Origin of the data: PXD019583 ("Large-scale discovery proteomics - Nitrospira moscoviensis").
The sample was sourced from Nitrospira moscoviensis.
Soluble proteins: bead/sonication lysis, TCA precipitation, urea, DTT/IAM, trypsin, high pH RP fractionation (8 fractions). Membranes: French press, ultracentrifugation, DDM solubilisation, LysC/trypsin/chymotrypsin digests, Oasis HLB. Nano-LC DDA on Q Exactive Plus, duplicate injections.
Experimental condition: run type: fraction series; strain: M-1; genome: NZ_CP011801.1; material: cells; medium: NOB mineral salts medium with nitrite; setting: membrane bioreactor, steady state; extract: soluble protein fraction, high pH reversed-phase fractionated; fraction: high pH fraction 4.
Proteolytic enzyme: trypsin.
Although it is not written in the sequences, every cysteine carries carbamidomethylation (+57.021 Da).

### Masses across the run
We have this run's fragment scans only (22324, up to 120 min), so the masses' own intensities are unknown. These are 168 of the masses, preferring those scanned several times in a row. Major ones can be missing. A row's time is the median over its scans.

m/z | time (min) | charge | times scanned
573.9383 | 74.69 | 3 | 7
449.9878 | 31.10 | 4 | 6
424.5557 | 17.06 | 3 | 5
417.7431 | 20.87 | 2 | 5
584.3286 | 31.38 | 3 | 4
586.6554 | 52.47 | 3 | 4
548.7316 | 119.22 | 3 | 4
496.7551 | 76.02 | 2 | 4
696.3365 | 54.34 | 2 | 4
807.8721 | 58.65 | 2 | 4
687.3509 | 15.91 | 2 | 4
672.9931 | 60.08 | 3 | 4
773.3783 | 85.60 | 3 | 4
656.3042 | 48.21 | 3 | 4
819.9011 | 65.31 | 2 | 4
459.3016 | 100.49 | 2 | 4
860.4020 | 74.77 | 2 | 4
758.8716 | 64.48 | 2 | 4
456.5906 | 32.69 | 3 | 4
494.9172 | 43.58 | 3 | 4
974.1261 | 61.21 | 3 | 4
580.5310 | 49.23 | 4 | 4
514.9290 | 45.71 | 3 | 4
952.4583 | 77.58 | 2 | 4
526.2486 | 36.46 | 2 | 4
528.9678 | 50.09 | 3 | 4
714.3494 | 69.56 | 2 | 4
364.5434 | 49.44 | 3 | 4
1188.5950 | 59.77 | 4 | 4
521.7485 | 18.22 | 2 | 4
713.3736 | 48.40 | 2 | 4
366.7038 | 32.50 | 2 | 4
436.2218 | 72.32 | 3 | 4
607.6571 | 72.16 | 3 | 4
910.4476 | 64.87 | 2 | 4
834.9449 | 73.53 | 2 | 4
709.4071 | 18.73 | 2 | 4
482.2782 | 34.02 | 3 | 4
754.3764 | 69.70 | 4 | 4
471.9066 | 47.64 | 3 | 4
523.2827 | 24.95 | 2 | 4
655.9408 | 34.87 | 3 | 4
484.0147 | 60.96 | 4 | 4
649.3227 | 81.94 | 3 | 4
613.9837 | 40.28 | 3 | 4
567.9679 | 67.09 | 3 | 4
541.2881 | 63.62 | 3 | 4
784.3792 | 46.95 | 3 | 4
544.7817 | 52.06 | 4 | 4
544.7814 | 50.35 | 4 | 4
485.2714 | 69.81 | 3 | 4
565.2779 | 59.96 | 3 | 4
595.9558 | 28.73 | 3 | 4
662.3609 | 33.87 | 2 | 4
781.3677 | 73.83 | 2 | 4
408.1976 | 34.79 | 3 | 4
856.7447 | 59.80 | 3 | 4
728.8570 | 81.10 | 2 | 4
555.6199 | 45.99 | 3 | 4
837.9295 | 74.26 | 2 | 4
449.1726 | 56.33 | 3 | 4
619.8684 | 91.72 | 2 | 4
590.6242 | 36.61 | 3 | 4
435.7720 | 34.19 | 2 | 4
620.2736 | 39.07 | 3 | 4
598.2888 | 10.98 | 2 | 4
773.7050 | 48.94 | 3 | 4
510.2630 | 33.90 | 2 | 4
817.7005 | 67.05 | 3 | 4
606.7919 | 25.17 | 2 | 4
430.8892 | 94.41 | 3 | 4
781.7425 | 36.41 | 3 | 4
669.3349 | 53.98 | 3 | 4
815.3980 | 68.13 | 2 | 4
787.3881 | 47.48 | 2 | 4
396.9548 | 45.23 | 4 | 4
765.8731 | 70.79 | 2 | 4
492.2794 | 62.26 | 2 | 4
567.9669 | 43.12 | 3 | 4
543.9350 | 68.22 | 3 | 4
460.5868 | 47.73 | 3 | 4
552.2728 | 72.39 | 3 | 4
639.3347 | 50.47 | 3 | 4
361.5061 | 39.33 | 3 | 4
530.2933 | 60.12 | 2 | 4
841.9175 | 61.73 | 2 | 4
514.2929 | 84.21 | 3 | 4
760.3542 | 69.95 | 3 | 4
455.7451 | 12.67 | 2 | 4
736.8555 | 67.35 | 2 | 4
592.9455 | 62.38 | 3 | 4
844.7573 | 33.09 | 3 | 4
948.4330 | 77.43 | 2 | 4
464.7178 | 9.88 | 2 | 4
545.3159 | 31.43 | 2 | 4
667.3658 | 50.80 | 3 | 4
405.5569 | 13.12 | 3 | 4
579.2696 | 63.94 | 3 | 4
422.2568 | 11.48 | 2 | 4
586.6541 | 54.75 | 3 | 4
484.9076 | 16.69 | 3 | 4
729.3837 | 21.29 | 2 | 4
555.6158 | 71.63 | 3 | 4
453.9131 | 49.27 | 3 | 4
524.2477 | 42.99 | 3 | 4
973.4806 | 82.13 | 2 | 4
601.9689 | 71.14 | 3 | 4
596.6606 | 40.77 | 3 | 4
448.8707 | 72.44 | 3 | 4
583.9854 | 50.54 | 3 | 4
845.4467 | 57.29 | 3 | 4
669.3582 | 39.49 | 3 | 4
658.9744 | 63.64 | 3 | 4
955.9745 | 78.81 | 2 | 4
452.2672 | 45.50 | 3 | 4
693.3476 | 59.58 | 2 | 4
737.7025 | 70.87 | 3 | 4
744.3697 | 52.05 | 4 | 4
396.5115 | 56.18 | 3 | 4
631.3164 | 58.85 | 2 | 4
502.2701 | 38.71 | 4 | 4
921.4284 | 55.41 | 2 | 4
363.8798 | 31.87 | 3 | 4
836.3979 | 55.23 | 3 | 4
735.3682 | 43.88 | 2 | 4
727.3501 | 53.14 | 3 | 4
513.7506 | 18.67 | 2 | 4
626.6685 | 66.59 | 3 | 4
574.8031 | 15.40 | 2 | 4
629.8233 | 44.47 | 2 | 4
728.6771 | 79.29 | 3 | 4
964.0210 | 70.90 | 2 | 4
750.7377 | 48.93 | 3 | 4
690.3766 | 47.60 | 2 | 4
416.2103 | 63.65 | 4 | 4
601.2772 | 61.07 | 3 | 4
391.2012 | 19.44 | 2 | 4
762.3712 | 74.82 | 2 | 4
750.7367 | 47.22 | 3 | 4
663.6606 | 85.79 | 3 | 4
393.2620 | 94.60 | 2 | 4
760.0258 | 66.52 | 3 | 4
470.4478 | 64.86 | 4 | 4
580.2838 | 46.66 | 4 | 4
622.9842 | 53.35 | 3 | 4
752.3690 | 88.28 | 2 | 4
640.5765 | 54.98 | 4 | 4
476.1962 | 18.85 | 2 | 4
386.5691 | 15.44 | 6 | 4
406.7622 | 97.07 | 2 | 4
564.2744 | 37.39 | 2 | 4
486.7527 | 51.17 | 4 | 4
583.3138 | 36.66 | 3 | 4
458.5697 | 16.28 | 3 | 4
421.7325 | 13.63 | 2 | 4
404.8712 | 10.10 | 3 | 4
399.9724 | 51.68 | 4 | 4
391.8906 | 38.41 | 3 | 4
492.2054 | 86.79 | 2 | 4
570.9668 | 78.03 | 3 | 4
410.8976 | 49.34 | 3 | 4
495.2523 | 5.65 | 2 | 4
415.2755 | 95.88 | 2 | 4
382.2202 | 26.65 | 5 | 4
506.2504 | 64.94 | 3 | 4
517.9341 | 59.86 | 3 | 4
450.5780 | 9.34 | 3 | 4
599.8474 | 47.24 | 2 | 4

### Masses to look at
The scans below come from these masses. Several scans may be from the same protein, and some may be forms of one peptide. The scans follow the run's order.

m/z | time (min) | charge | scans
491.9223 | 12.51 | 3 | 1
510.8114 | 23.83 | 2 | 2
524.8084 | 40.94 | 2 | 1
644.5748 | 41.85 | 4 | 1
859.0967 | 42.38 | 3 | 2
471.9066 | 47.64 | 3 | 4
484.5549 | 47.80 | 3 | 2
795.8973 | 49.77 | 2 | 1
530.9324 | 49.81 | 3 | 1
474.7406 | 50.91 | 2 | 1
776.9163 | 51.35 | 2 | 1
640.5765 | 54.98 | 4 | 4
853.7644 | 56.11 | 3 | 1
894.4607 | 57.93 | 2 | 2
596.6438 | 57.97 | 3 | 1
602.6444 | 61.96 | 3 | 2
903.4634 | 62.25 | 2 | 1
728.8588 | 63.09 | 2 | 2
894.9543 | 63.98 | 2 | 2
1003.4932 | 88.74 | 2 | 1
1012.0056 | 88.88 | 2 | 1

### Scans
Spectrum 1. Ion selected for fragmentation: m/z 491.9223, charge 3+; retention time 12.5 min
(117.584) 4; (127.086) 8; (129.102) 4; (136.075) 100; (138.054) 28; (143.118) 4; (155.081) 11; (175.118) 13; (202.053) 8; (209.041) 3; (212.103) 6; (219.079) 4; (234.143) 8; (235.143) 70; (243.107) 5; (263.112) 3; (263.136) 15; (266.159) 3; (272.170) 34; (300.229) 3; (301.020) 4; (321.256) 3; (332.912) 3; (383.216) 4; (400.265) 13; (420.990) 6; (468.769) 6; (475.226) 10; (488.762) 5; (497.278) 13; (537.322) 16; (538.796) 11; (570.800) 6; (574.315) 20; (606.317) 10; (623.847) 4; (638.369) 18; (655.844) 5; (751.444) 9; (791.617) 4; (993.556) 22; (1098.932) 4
Labelled peaks: immonium Y 136.075 | y1 175.118 | internal AM[Oxidation] 219.079 | a2 235.143 | internal GGQ 243.107 | b2 263.136 | internal HK 266.159 | y2 272.170 | y3 400.265 | y8++ 468.769 | y9-NH3++ 488.762 | y9++ 497.278 | y4 537.322 | y10-CH4SO++ 538.796 | y10++ 570.800 | y11-CH4SO++ 574.315 | y11++ 606.317 | y12-CH4SO++ 623.847 | y5 638.369 | y12++ 655.844 | y6 751.444 | y9 993.556
Candidate peptides: {"YVAM[Oxidation]GGQITHKPR": "99%"}
Protein: Putative Nitrite oxidoreductase, cytochrome c containing membrane subunit (NITMOv2_3640, A0A0K2GHE3)

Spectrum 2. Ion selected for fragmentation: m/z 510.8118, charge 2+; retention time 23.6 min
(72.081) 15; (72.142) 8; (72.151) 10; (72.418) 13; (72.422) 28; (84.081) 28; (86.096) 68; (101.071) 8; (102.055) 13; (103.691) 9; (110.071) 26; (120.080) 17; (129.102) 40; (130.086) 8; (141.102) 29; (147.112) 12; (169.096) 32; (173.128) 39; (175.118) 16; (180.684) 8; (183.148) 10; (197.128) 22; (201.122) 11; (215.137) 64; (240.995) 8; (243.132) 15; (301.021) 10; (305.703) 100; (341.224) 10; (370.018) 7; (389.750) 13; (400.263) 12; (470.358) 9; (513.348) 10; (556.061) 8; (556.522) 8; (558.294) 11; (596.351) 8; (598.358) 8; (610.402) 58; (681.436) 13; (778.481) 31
Labelled peaks: immonium K-NH3 84.081 | immonium L/I 86.096 | a1 102.055 | internal PA-CO 141.102 | internal PA 169.096 | y1 175.118 | a2 215.137 | b2 243.132 | y5++ 305.703 | y6++ 341.224 | y7++ 389.750 | y3 400.263 | y4 513.348 | y5 610.402 | y6 681.436 | y7 778.481
Candidate peptides: {"ELPAPIKPR": "99%"}
Protein: Putative Nitrite oxidoreductase, cytochrome c containing membrane subunit (NITMOv2_3640, A0A0K2GHE3)

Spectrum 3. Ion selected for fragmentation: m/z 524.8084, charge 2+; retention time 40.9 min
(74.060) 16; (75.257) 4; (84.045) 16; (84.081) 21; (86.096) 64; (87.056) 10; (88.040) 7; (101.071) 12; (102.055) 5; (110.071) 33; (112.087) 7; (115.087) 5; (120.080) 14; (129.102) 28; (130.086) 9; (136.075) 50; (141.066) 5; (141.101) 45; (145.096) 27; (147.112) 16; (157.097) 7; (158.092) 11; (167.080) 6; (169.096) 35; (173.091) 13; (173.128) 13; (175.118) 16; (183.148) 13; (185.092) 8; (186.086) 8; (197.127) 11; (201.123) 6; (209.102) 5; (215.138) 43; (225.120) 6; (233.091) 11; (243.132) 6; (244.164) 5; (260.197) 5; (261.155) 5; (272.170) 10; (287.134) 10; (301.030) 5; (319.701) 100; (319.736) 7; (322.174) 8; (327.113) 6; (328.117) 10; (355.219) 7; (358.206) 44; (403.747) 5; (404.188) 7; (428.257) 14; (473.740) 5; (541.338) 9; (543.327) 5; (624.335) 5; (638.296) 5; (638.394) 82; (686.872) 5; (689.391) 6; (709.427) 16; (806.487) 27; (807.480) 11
Compared with scan 2, this peptide measures about 27.99 Da heavier. The peaks in common include that scan's b2 and y1. Moved by the same mass, divided by the ion's charge: scan 2's y3 to 428.257, y4 to 541.338, y5 to 638.394, y5++ to 319.701, y6 to 709.427.
Labelled peaks: immonium E-H2O 84.045 | immonium L/I 86.096 | a1 102.055 | immonium R-NH3 112.087 | internal PA-CO 141.101 | y1-NH3 158.092 | internal PA 169.096 | y1 175.118 | a2 215.138 | b2-H2O 225.120 | b2 243.132 | y2 272.170 | y5++ 319.701 | b3-H2O 322.174 | y6++ 355.219 | y7++ 403.747 | y3 428.257 | y4 541.338 | y5 638.394 | y6 709.427 | y7 806.487
Candidate peptides: {"ELPAPIK[Formyl]PR": "90%"}
Protein: Putative Nitrite oxidoreductase, cytochrome c containing membrane subunit (NITMOv2_3640, A0A0K2GHE3)

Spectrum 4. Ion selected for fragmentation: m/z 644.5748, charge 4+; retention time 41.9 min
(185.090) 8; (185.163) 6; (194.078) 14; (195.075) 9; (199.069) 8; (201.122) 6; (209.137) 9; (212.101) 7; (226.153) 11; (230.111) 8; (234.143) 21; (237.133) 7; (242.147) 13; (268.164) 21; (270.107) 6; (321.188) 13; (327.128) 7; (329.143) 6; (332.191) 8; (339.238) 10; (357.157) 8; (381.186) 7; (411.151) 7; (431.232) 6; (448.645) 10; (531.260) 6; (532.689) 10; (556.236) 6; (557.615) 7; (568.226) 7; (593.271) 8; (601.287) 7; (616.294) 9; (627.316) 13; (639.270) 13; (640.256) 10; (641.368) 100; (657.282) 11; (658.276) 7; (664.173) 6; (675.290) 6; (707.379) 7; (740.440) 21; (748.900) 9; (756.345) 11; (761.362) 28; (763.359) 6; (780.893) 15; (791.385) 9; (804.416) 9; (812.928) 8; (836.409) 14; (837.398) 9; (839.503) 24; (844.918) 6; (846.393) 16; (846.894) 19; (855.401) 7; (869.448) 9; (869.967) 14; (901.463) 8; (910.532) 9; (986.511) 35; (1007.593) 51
Labelled peaks: b2-NH3 199.069 | y2 234.143 | b3-H2O 327.128 | internal LKP 339.238 | y7++ 381.186 | b5-H2O 556.236 | y5 593.271 | b6-H2O 657.282 | b6 675.290 | y13++ 707.379 | y14-CH4SO++ 748.900 | b7-H2O 756.345 | y7 761.362 | y14++ 780.893 | y15-CH4SO++ 812.928 | y15-NH3++ 836.409 | y15++ 844.918 | y16++ 901.463 | y9 986.511
Candidate peptides: {"QSETQTVLQM[Oxidation]ADLKPKPATEESK": "90%"}
Protein: Putative Nitrite oxidoreductase, cytochrome c containing membrane subunit (NITMOv2_3640, A0A0K2GHE3)

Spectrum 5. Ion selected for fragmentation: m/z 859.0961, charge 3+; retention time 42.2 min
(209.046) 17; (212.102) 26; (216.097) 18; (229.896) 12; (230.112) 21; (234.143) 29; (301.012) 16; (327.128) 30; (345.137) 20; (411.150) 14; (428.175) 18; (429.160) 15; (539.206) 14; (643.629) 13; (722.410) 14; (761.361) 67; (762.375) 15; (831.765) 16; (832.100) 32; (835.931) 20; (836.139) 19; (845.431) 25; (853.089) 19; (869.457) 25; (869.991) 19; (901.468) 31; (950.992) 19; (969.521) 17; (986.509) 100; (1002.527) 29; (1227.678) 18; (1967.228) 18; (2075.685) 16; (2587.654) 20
The same neutral mass as scan 4, in a different charge state and at about the same time. Recurring here: that scan's y2, y7, y9 and y16++.
Labelled peaks: internal TQ-H2O 212.102 | b2 216.097 | internal TQ 230.112 | y2 234.143 | b3-H2O 327.128 | b3 345.137 | b4-H2O 428.175 | b4-NH3 429.160 | y7 761.361 | y15-H2O++ 835.931 | precursor-H2O+++ 853.089 | y16++ 901.468 | y17++ 950.992 | y9 986.509 | y11 1227.678
Candidate peptides: {"QSETQTVLQM[Oxidation]ADLKPKPATEESK": "90%"}
Protein: Putative Nitrite oxidoreductase, cytochrome c containing membrane subunit (NITMOv2_3640, A0A0K2GHE3)

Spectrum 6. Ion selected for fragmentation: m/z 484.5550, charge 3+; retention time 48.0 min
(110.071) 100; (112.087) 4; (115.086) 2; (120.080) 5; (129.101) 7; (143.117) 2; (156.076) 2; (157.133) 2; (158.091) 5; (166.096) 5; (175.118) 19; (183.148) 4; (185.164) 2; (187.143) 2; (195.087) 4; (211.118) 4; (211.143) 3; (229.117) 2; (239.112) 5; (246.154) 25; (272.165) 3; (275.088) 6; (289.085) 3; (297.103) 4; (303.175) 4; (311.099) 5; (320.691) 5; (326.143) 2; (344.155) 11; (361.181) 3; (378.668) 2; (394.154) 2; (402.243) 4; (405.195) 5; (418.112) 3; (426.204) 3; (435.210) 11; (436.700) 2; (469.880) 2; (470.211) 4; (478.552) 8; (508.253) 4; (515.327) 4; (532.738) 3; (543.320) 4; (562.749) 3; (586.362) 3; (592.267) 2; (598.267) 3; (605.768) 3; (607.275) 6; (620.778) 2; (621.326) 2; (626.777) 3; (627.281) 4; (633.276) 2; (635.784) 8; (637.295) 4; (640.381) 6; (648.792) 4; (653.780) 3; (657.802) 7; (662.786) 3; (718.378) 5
Labelled peaks: immonium H 110.071 | immonium R-NH3 112.087 | immonium F 120.080 | y1-NH3 158.091 | y1 175.118 | internal LP-CO 183.148 | a2 211.118 | internal LP 211.143 | b2 239.112 | y2 246.154 | b6++ 311.099 | y3-NH3 344.155 | y3 361.181 | precursor-H2O+++ 478.552 | y4 508.253 | y10-H2O++ 562.749 | y11-H2O++ 598.267 | y11++ 607.275 | y5 621.326 | y12-H2O++ 648.792 | y12++ 657.802 | y6 718.378
Candidate peptides: {"HTASGELPLFDAR + a calcium ion in place of two protons (+37.947 Da) (site open)": "90%"}
Protein: Putative Nitrite oxidoreductase, cytochrome c containing membrane subunit (NITMOv2_3640, A0A0K2GHE3)

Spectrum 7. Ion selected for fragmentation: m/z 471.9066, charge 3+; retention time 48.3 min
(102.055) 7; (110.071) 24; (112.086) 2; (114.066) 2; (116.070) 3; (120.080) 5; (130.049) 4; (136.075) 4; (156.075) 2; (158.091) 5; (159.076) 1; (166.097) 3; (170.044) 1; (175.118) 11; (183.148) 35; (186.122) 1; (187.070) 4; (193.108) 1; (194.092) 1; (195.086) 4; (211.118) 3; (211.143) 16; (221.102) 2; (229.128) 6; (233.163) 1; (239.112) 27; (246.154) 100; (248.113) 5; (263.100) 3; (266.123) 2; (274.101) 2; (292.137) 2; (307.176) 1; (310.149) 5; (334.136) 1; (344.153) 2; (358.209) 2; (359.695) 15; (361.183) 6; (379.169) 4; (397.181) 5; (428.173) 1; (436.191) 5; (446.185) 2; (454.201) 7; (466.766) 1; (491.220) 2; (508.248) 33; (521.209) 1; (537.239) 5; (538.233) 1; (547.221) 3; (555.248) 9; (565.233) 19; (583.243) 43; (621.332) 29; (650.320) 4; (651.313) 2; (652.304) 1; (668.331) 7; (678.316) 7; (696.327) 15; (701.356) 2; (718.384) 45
Relative to scan 6, this peptide measures about 37.95 Da lighter. The peaks in common include scan 6's b2, y1, y2, y3, y4, y5 and y6.
Labelled peaks: immonium E 102.055 | immonium H 110.071 | immonium R-NH3 112.086 | immonium F 120.080 | y1-NH3 158.091 | internal AS 159.076 | y1 175.118 | internal LP-CO 183.148 | internal GE 187.070 | a2 211.118 | internal LP 211.143 | b2-H2O 221.102 | y2-NH3 229.128 | b2 239.112 | y2 246.154 | internal FD 263.100 | internal SGE 274.101 | b3-H2O 292.137 | b3 310.149 | internal FDA 334.136 | y3-NH3 344.153 | internal PLF 358.209 | y6++ 359.695 | y3 361.183 | b4-H2O 379.169 | b4 397.181 | b5-H2O 436.191 | b5 454.201 | y4-NH3 491.220 | y4 508.248 | a6 555.248 | b6-H2O 565.233 | b6 583.243 | y5 621.332 | a7 668.331 | b7-H2O 678.316 | b7 696.327 | y6-NH3 701.356 | y6 718.384
Candidate peptides: {"HTASGELPLFDAR": "99%"}
Protein: Putative Nitrite oxidoreductase, cytochrome c containing membrane subunit (NITMOv2_3640, A0A0K2GHE3)

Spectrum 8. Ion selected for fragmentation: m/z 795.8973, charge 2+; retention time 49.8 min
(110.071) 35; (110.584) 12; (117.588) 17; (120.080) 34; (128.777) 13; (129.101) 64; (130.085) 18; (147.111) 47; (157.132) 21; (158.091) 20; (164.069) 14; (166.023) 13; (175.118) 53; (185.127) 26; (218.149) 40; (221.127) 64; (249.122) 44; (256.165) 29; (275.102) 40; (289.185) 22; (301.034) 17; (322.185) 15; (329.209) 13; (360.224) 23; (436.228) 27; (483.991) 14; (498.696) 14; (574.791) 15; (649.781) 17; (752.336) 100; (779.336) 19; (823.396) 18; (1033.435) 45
Labelled peaks: immonium H 110.071 | immonium F 120.080 | y1-H2O 129.101 | y1-NH3 130.085 | y1 147.111 | y2 218.149 | a2 221.127 | b2 249.122 | y3 289.185 | y4 360.224 | b9 1033.435
Candidate peptides: {"TFFDAHGEQVVAAAK": "90%"}
Protein: Phosphoheptose isomerase (gmhA, A0A088ND31)

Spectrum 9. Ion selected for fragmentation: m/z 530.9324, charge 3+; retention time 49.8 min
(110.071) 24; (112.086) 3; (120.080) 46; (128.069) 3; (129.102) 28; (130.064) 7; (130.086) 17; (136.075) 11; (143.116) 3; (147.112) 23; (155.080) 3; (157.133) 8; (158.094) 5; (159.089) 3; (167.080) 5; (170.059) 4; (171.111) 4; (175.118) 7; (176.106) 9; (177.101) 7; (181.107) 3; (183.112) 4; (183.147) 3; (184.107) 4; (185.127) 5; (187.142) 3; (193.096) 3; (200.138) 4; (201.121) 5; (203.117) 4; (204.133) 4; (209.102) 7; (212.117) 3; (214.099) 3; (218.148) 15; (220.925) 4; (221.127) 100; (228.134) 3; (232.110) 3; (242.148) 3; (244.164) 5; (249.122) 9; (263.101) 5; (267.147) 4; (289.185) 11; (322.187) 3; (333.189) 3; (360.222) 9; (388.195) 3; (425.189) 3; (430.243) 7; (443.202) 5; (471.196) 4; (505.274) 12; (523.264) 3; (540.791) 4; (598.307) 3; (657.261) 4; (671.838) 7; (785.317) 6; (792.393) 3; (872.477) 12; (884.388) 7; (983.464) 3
The same neutral mass as scan 8, in a different charge state and at about the same time. Shared peaks include that scan's b2, y1, y2, y3 and y4.
Labelled peaks: immonium H 110.071 | immonium F 120.080 | y1-H2O 129.102 | y1-NH3 130.086 | internal VA-CO 143.116 | y1 147.112 | internal VA 171.111 | internal AH-CO 181.107 | y2-H2O 200.138 | y2-NH3 201.121 | internal AH 209.102 | y2 218.148 | a2 221.127 | internal QV 228.134 | internal VAA 242.148 | b2 249.122 | internal FD 263.101 | y3 289.185 | y4 360.222 | internal FDAH 471.196 | y10++ 505.274 | y11++ 540.791 | y12++ 598.307 | y13++ 671.838 | y9 872.477
Candidate peptides: {"TFFDAHGEQVVAAAK": "99%"}
Protein: Phosphoheptose isomerase (gmhA, A0A088ND31)

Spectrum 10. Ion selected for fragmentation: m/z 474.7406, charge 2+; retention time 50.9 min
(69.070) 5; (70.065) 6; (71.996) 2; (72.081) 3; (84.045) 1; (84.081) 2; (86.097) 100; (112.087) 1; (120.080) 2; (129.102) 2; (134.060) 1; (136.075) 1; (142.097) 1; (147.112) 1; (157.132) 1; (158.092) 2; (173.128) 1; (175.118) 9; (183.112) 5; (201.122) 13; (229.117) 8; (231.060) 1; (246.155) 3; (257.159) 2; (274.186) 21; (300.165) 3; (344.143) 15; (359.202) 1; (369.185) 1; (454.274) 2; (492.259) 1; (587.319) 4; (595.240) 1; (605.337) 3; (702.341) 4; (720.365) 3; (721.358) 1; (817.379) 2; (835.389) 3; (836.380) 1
Labelled peaks: immonium V 72.081 | immonium L/I 86.097 | immonium R-NH3 112.087 | y1-NH3 158.092 | y1 175.118 | a2 201.122 | b2 229.117 | internal DD 231.060 | y2-NH3 257.159 | y2 274.186 | b3 344.143 | y4 605.337 | y5 720.365 | y6-H2O 817.379 | y6 835.389
Candidate peptides: {"IDDIW[Dioxidation]VR": "90%"}
Protein: Putative Nitrite oxidoreductase, cytochrome c containing membrane subunit (NITMOv2_3640, A0A0K2GHE3)

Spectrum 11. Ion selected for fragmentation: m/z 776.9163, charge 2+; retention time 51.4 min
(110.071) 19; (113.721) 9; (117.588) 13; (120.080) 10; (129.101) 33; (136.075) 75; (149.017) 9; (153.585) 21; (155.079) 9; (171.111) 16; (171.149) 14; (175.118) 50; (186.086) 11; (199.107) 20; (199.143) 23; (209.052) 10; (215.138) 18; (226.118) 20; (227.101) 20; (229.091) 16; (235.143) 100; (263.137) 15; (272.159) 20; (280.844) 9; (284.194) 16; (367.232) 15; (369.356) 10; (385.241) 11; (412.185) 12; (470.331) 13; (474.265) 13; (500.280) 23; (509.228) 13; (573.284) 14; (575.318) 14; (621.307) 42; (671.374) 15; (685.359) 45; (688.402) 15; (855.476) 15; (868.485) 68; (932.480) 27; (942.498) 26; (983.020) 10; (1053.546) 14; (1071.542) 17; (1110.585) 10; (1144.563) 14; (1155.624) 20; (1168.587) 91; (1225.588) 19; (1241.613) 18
Labelled peaks: b2 171.111 | y1 175.118 | internal GIT 272.159 | b3 284.194 | b4-H2O 367.232 | b4 385.241 | y4 500.280 | y6 685.359 | y8 855.476 | b9 868.485 | y9 942.498 | b11 1053.546 | y10 1071.542 | y11 1168.587
Candidate peptides: {"LGITPESAVGQPVER": "99%"}
Protein: histidine kinase (NITMOv2_2696, A0A0K2GER4)

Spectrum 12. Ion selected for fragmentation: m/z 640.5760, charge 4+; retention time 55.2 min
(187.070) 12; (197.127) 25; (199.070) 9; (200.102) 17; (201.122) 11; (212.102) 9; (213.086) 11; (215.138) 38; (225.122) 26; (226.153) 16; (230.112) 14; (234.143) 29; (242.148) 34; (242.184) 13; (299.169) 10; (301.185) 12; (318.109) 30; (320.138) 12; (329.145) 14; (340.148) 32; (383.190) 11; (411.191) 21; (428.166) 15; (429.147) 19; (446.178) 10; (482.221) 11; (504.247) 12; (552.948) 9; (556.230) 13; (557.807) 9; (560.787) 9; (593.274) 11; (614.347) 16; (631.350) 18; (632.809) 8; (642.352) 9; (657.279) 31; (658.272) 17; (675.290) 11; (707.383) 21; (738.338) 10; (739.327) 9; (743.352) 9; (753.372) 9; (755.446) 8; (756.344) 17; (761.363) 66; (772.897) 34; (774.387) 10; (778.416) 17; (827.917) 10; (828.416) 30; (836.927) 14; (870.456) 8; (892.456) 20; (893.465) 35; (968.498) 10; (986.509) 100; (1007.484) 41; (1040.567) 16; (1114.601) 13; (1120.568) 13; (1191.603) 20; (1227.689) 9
Relative to scan 5, the neutral mass is about 15.99 Da lighter. Shared peaks include that scan's y2, y7, y9 and y11. Shifted by that mass, divided by the ion's charge: scan 5's y16++ to 893.465.
Labelled peaks: internal AD 187.070 | b2-NH3 199.070 | internal TV 201.122 | internal TQ-H2O 212.102 | internal KP 226.153 | internal TQ 230.112 | y2 234.143 | internal LQ 242.148 | internal LK 242.184 | internal MAD 318.109 | b5-H2O 556.230 | y10++ 557.807 | y5 593.274 | y11++ 614.347 | b6-H2O 657.279 | b6 675.290 | y13++ 707.383 | y7-H2O 743.352 | b7-H2O 756.344 | y7 761.363 | y14++ 772.897 | y15-H2O++ 827.917 | y15-NH3++ 828.416 | y15++ 836.927 | y16++ 893.465 | y9-H2O 968.498 | y9 986.509 | y10 1114.601 | y11 1227.689
Candidate peptides: {"QSETQTVLQMADLKPKPATEESK": "99%"}
Protein: Putative Nitrite oxidoreductase, cytochrome c containing membrane subunit (NITMOv2_3640, A0A0K2GHE3)

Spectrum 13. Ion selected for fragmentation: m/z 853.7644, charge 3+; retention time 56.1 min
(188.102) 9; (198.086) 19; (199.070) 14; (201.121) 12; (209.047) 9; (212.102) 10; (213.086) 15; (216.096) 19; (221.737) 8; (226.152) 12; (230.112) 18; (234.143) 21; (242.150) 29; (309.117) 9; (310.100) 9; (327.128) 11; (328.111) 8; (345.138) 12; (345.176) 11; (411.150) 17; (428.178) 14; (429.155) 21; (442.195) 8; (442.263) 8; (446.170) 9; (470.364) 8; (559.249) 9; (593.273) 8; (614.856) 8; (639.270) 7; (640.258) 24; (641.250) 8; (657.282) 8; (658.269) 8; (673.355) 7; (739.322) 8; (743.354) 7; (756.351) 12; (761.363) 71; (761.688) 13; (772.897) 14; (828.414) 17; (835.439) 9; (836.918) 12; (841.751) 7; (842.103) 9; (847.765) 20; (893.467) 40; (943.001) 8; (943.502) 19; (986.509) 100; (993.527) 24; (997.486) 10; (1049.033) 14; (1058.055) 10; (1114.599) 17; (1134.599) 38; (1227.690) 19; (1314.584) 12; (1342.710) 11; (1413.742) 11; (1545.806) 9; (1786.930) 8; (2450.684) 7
Same neutral mass as scan 12, in a different charge state. Shared peaks include scan 12's y2, y5, y7, y9, y10, y11, y14++ and y16++.
Labelled peaks: a2 188.102 | b2-H2O 198.086 | b2-NH3 199.070 | internal TV 201.121 | internal TQ-H2O 212.102 | b2 216.096 | internal KP 226.152 | internal TQ 230.112 | y2 234.143 | internal LQ 242.150 | b3-H2O 327.128 | b3-NH3 328.111 | b3 345.138 | y3-H2O 345.176 | b4-H2O 428.178 | b4-NH3 429.155 | internal QTVL 442.263 | internal QMAD 446.170 | y5 593.273 | b6-H2O 657.282 | b6-NH3 658.269 | y7-H2O 743.354 | b7-H2O 756.351 | y7 761.363 | y14++ 772.897 | y15-NH3++ 828.414 | precursor-H2O+++ 847.765 | y16++ 893.467 | y17++ 943.001 | y9 986.509 | y18++ 993.527 | b9-H2O 997.486 | y19-NH3++ 1049.033 | y10 1114.599 | y11 1227.690 | b12-H2O 1314.584 | y12 1342.710 | y13 1413.742
Candidate peptides: {"QSETQTVLQMADLKPKPATEESK": "99%"}
Protein: Putative Nitrite oxidoreductase, cytochrome c containing membrane subunit (NITMOv2_3640, A0A0K2GHE3)

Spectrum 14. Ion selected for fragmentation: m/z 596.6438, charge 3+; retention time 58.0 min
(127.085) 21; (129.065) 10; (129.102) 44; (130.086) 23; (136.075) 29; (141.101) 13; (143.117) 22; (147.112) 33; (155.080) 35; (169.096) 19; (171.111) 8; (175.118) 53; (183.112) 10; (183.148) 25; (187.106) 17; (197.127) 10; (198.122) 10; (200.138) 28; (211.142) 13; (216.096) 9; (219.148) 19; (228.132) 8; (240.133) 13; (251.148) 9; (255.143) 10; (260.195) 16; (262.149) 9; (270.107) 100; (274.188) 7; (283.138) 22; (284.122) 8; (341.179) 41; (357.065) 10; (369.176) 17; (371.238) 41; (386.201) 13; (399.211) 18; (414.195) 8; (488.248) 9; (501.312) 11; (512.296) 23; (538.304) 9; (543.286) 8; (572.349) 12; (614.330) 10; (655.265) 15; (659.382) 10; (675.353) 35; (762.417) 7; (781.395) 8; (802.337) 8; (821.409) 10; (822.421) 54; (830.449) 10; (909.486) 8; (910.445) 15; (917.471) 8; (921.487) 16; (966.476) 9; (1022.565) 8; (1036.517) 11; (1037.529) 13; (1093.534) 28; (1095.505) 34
Labelled peaks: b2 129.065 | y1 175.118 | a3 216.096 | y2 274.188 | a5 386.201 | b5 414.195 | y4 501.312 | y5 572.349 | y6 659.382 | y8 830.449 | y9 917.471
Candidate peptides: {"AGDGLIGVSTSGNSANLVR": "90%"}
Protein: Phosphoheptose isomerase (gmhA, A0A088ND31)

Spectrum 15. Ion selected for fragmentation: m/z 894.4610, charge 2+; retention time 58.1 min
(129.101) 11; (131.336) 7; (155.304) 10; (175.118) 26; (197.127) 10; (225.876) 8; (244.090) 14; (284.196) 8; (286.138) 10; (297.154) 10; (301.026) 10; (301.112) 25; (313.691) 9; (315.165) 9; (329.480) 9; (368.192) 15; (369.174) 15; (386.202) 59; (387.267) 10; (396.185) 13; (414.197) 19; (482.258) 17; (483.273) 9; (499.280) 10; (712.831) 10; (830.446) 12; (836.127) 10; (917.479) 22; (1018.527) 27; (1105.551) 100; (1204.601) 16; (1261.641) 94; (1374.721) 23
Same neutral mass as scan 14, at another charge and at about the same time. The peaks in common include that scan's b5, y1, y8 and y9.
Labelled peaks: y1 175.118 | b3 244.090 | internal GLI 284.196 | internal DGL 286.138 | b4 301.112 | a5 386.202 | y3 387.267 | b5-H2O 396.185 | b5 414.197 | y8 830.446 | y9 917.479 | y10 1018.527 | y11 1105.551 | y12 1204.601 | y13 1261.641 | y14 1374.721
Candidate peptides: {"AGDGLIGVSTSGNSANLVR": "99%"}
Protein: Phosphoheptose isomerase (gmhA, A0A088ND31)

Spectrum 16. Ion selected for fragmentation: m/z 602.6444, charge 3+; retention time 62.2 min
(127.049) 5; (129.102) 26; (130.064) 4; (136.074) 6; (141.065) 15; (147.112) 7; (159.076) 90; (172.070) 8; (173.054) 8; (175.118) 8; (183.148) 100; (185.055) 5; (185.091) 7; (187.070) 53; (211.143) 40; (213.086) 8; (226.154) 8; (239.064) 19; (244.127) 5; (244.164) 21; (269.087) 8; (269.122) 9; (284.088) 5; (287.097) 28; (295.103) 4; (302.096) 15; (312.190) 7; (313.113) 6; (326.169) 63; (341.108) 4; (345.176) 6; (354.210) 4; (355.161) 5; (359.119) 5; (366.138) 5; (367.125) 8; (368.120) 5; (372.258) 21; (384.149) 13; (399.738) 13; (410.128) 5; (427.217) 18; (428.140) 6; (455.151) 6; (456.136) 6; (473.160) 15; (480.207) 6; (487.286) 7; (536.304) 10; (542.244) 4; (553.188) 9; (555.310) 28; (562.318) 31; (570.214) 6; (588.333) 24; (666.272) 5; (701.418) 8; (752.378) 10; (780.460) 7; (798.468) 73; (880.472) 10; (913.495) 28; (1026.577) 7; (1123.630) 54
Labelled peaks: y1-H2O 129.102 | y1 147.112 | a2 159.076 | internal GN 172.070 | internal DG 173.054 | internal PL-CO 183.148 | internal DP-CO 185.091 | b2 187.070 | internal PL 211.143 | internal DP 213.086 | y2-H2O 226.154 | internal DK 244.127 | y2 244.164 | internal GNP 269.122 | b3-H2O 284.088 | internal DGN 287.097 | b3 302.096 | internal PLT 312.190 | internal PID 326.169 | b4-H2O 341.108 | internal TDK 345.176 | b4 359.119 | y3 372.258 | internal DGNP 384.149 | y7++ 399.738 | internal DPLT 427.217 | b5-H2O 455.151 | b5-NH3 456.136 | b5 473.160 | y4 487.286 | internal PLPID 536.304 | b6-NH3 553.188 | internal PLTDK 555.310 | y10++ 562.318 | b6 570.214 | y5 588.333 | b7-NH3 666.272 | y6 701.418 | y7-H2O 780.460 | y7 798.468 | y8 913.495 | y9 1026.577 | y10 1123.630
Candidate peptides: {"DADGNPLPIDPLTDKPK": "99%"}
Protein: Putative Nitrite oxidoreductase, cytochrome c containing membrane subunit (NITMOv2_3640, A0A0K2GHE3)

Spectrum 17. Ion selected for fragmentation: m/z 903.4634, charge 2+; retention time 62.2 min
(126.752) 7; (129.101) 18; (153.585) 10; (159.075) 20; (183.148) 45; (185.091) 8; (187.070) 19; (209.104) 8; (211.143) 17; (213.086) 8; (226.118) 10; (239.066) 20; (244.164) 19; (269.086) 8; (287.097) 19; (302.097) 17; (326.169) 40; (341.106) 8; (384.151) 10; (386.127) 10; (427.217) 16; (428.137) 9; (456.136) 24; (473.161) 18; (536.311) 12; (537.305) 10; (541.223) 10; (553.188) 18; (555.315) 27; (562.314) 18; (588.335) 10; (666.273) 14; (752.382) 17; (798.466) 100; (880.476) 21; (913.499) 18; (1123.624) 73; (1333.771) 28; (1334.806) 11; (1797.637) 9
The same neutral mass as scan 16, in a different charge state and at about the same time. Recurring here: scan 16's b3, b5, y2, y5, y7, y8, y10 and y10++.
Labelled peaks: y1-H2O 129.101 | a2 159.075 | internal PL-CO 183.148 | internal DP-CO 185.091 | b2 187.070 | internal PL 211.143 | internal DP 213.086 | y2 244.164 | internal DGN 287.097 | b3 302.097 | internal PID 326.169 | b4-H2O 341.106 | internal DGNP 384.151 | internal DPLT 427.217 | b5-NH3 456.136 | b5 473.161 | b6-NH3 553.188 | internal PLTDK 555.315 | y10++ 562.314 | y5 588.335 | b7-NH3 666.273 | y7 798.466 | y8 913.499 | y10 1123.624 | y12 1333.771
Candidate peptides: {"DADGNPLPIDPLTDKPK": "99%"}
Protein: Putative Nitrite oxidoreductase, cytochrome c containing membrane subunit (NITMOv2_3640, A0A0K2GHE3)

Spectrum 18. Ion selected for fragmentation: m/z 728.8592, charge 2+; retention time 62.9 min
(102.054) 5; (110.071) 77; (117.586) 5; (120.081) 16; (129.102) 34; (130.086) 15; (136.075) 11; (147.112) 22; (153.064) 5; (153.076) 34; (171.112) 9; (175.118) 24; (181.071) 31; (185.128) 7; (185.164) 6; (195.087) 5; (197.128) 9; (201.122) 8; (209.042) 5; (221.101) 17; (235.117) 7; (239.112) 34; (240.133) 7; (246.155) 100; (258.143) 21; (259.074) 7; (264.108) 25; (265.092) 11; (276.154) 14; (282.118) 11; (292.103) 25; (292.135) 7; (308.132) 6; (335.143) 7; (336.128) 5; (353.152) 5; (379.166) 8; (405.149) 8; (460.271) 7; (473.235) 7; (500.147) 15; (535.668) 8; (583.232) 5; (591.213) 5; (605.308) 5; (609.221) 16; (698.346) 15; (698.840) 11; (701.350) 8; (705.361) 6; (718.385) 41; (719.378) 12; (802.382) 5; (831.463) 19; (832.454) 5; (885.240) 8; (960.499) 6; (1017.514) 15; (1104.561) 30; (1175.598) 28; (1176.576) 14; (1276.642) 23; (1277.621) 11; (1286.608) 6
Relative to scan 7, this peptide measures about 43.01 Da heavier. Recurring here: that scan's y1, y2 and y6. Moved by the same mass: scan 7's b2 to 282.118, b3 to 353.152.
Labelled peaks: immonium E 102.054 | immonium H 110.071 | immonium F 120.081 | a1 153.076 | y1 175.118 | b1 181.071 | y2 246.155 | b2-H2O 264.108 | b2 282.118 | b3-H2O 335.143 | b3 353.152 | internal PLFD 473.235 | y6-NH3 701.350 | y6 718.385 | y7 831.463 | y8 960.499 | y10 1104.561 | y11 1175.598 | y12 1276.642
Candidate peptides: {"[Carbamyl]-HTASGELPLFDAR": "90%"}
Protein: Putative Nitrite oxidoreductase, cytochrome c containing membrane subunit (NITMOv2_3640, A0A0K2GHE3)

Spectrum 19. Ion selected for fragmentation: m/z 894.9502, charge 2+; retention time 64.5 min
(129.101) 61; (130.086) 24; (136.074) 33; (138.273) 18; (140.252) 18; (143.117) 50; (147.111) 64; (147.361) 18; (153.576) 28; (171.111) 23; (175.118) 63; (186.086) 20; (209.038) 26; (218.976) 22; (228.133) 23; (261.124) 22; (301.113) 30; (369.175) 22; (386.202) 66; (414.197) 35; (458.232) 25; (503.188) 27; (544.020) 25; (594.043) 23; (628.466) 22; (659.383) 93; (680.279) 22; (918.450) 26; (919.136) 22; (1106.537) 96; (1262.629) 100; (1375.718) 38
Relative to scan 14, the neutral mass is about 0.98 Da heavier. The peaks in common include that scan's b5, y1 and y6. Moved by the same mass: that scan's y9 to 918.450.
Labelled peaks: internal GL-CO 143.117 | internal GL 171.111 | y1 175.118 | internal AN 186.086 | internal NL 228.133 | b4 301.113 | a5 386.202 | b5 414.197 | y6 659.383 | y9 918.450 | y11 1106.537 | y13 1262.629 | y14 1375.718
Candidate peptides: {"AGDGLIGVSTSGN[Deamidated]SANLVR": "85%", "anything else": "15%"}
Protein: Phosphoheptose isomerase (gmhA, A0A088ND31)

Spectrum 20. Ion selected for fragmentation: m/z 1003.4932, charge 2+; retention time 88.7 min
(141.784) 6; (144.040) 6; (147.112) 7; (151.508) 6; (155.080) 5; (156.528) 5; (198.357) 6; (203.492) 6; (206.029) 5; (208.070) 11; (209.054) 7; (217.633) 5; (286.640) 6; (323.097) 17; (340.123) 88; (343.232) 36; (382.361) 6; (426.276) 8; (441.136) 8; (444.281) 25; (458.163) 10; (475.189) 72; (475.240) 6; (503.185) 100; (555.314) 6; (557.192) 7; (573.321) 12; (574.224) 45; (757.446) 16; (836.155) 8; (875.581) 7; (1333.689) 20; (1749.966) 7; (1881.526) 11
Labelled peaks: y1 147.112 | b2-H2O 208.070 | b2-NH3 209.054 | b3-NH3 323.097 | b3 340.123 | y3 343.232 | y4 444.281 | a4 475.189 | b4 503.185 | y5-H2O 555.314 | b5-NH3 557.192 | y5 573.321 | b5 574.224 | y7 757.446 | y12 1333.689
Candidate peptides: {"[Gln->pyro-Glu]-QNNYAVYNDAIAIETPVK": "99%"}
Protein: Putative Nitrite oxidoreductase, cytochrome c containing membrane subunit (NITMOv2_3640, A0A0K2GHE3)

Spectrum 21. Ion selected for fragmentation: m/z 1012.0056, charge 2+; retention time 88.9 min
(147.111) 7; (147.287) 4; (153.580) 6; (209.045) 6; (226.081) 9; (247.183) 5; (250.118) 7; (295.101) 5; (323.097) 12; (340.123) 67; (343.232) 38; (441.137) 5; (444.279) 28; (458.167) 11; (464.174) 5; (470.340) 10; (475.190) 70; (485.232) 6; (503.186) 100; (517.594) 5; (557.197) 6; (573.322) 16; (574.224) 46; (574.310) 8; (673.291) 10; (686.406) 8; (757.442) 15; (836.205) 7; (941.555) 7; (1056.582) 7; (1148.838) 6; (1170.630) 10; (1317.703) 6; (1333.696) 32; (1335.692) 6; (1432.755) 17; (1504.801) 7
Relative to scan 20, this peptide measures about 17.02 Da heavier. Recurring here: that scan's y1, y3, y4, y5, y7 and y12.
Labelled peaks: y1 147.111 | b2-NH3 226.081 | b3-NH3 340.123 | y3 343.232 | y4 444.279 | internal YNDA 464.174 | b4-NH3 503.186 | y5 573.322 | b5-NH3 574.224 | b6-NH3 673.291 | y6 686.406 | y7 757.442 | y9 941.555 | y10 1056.582 | y11 1170.630 | y12 1333.696 | y13 1432.755
Candidate peptides: {"QNNYAVYNDAIAIETPVK": "99%"}
Protein: Putative Nitrite oxidoreductase, cytochrome c containing membrane subunit (NITMOv2_3640, A0A0K2GHE3)

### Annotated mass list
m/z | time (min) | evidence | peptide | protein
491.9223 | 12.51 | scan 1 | YVAM[Oxidation]GGQITHKPR | Putative Nitrite oxidoreductase, cytochrome c containing membrane subunit (A0A0K2GHE3)
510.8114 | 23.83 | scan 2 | ELPAPIKPR | Putative Nitrite oxidoreductase, cytochrome c containing membrane subunit (A0A0K2GHE3)
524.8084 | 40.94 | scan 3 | ELPAPIK[Formyl]PR | Putative Nitrite oxidoreductase, cytochrome c containing membrane subunit (A0A0K2GHE3)
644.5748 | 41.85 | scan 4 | QSETQTVLQM[Oxidation]ADLKPKPATEESK | Putative Nitrite oxidoreductase, cytochrome c containing membrane subunit (A0A0K2GHE3)
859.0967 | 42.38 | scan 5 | QSETQTVLQM[Oxidation]ADLKPKPATEESK | Putative Nitrite oxidoreductase, cytochrome c containing membrane subunit (A0A0K2GHE3)
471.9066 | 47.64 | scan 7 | HTASGELPLFDAR | Putative Nitrite oxidoreductase, cytochrome c containing membrane subunit (A0A0K2GHE3)
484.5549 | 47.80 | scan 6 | HTASGELPLFDAR with a calcium ion in place of two protons (+37.947 Da) (unlocalised) | Putative Nitrite oxidoreductase, cytochrome c containing membrane subunit (A0A0K2GHE3)
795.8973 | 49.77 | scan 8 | TFFDAHGEQVVAAAK | gmhA
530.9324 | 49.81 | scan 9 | TFFDAHGEQVVAAAK | gmhA
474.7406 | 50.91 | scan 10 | IDDIW[Dioxidation]VR | Putative Nitrite oxidoreductase, cytochrome c containing membrane subunit (A0A0K2GHE3)
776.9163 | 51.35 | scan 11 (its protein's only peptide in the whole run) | LGITPESAVGQPVER | histidine kinase (A0A0K2GER4) (rests on one peptide)
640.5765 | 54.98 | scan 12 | QSETQTVLQMADLKPKPATEESK | Putative Nitrite oxidoreductase, cytochrome c containing membrane subunit (A0A0K2GHE3)
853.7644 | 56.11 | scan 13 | QSETQTVLQMADLKPKPATEESK | Putative Nitrite oxidoreductase, cytochrome c containing membrane subunit (A0A0K2GHE3)
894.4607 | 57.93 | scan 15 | AGDGLIGVSTSGNSANLVR | gmhA
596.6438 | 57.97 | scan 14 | AGDGLIGVSTSGNSANLVR | gmhA
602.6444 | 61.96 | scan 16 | DADGNPLPIDPLTDKPK | Putative Nitrite oxidoreductase, cytochrome c containing membrane subunit (A0A0K2GHE3)
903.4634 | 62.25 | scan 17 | DADGNPLPIDPLTDKPK | Putative Nitrite oxidoreductase, cytochrome c containing membrane subunit (A0A0K2GHE3)
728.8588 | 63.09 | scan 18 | [Carbamyl]-HTASGELPLFDAR | Putative Nitrite oxidoreductase, cytochrome c containing membrane subunit (A0A0K2GHE3)
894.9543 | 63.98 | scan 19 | AGDGLIGVSTSGN[Deamidated]SANLVR | gmhA
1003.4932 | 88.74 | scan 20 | [Gln->pyro-Glu]-QNNYAVYNDAIAIETPVK | Putative Nitrite oxidoreductase, cytochrome c containing membrane subunit (A0A0K2GHE3)
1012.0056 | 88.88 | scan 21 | QNNYAVYNDAIAIETPVK | Putative Nitrite oxidoreductase, cytochrome c containing membrane subunit (A0A0K2GHE3)

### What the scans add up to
- Scans 1, 2, 3, 4, 5, 6, 7, 10, 12, 13, 16, 17, 18, 20 and 21: 7 peptides of Putative Nitrite oxidoreductase, cytochrome c containing membrane subunit (NITMOv2_3640, A0A0K2GHE3). These scans cover residues 99-111, 166-188, 288-304, 334-346, 352-358, 412-429 and 432-440 of its 591 residues.
- Scans 8, 9, 14, 15 and 19: 2 peptides of Phosphoheptose isomerase (gmhA, A0A088ND31). These scans cover residues 45-59 and 136-154 of its 229 residues.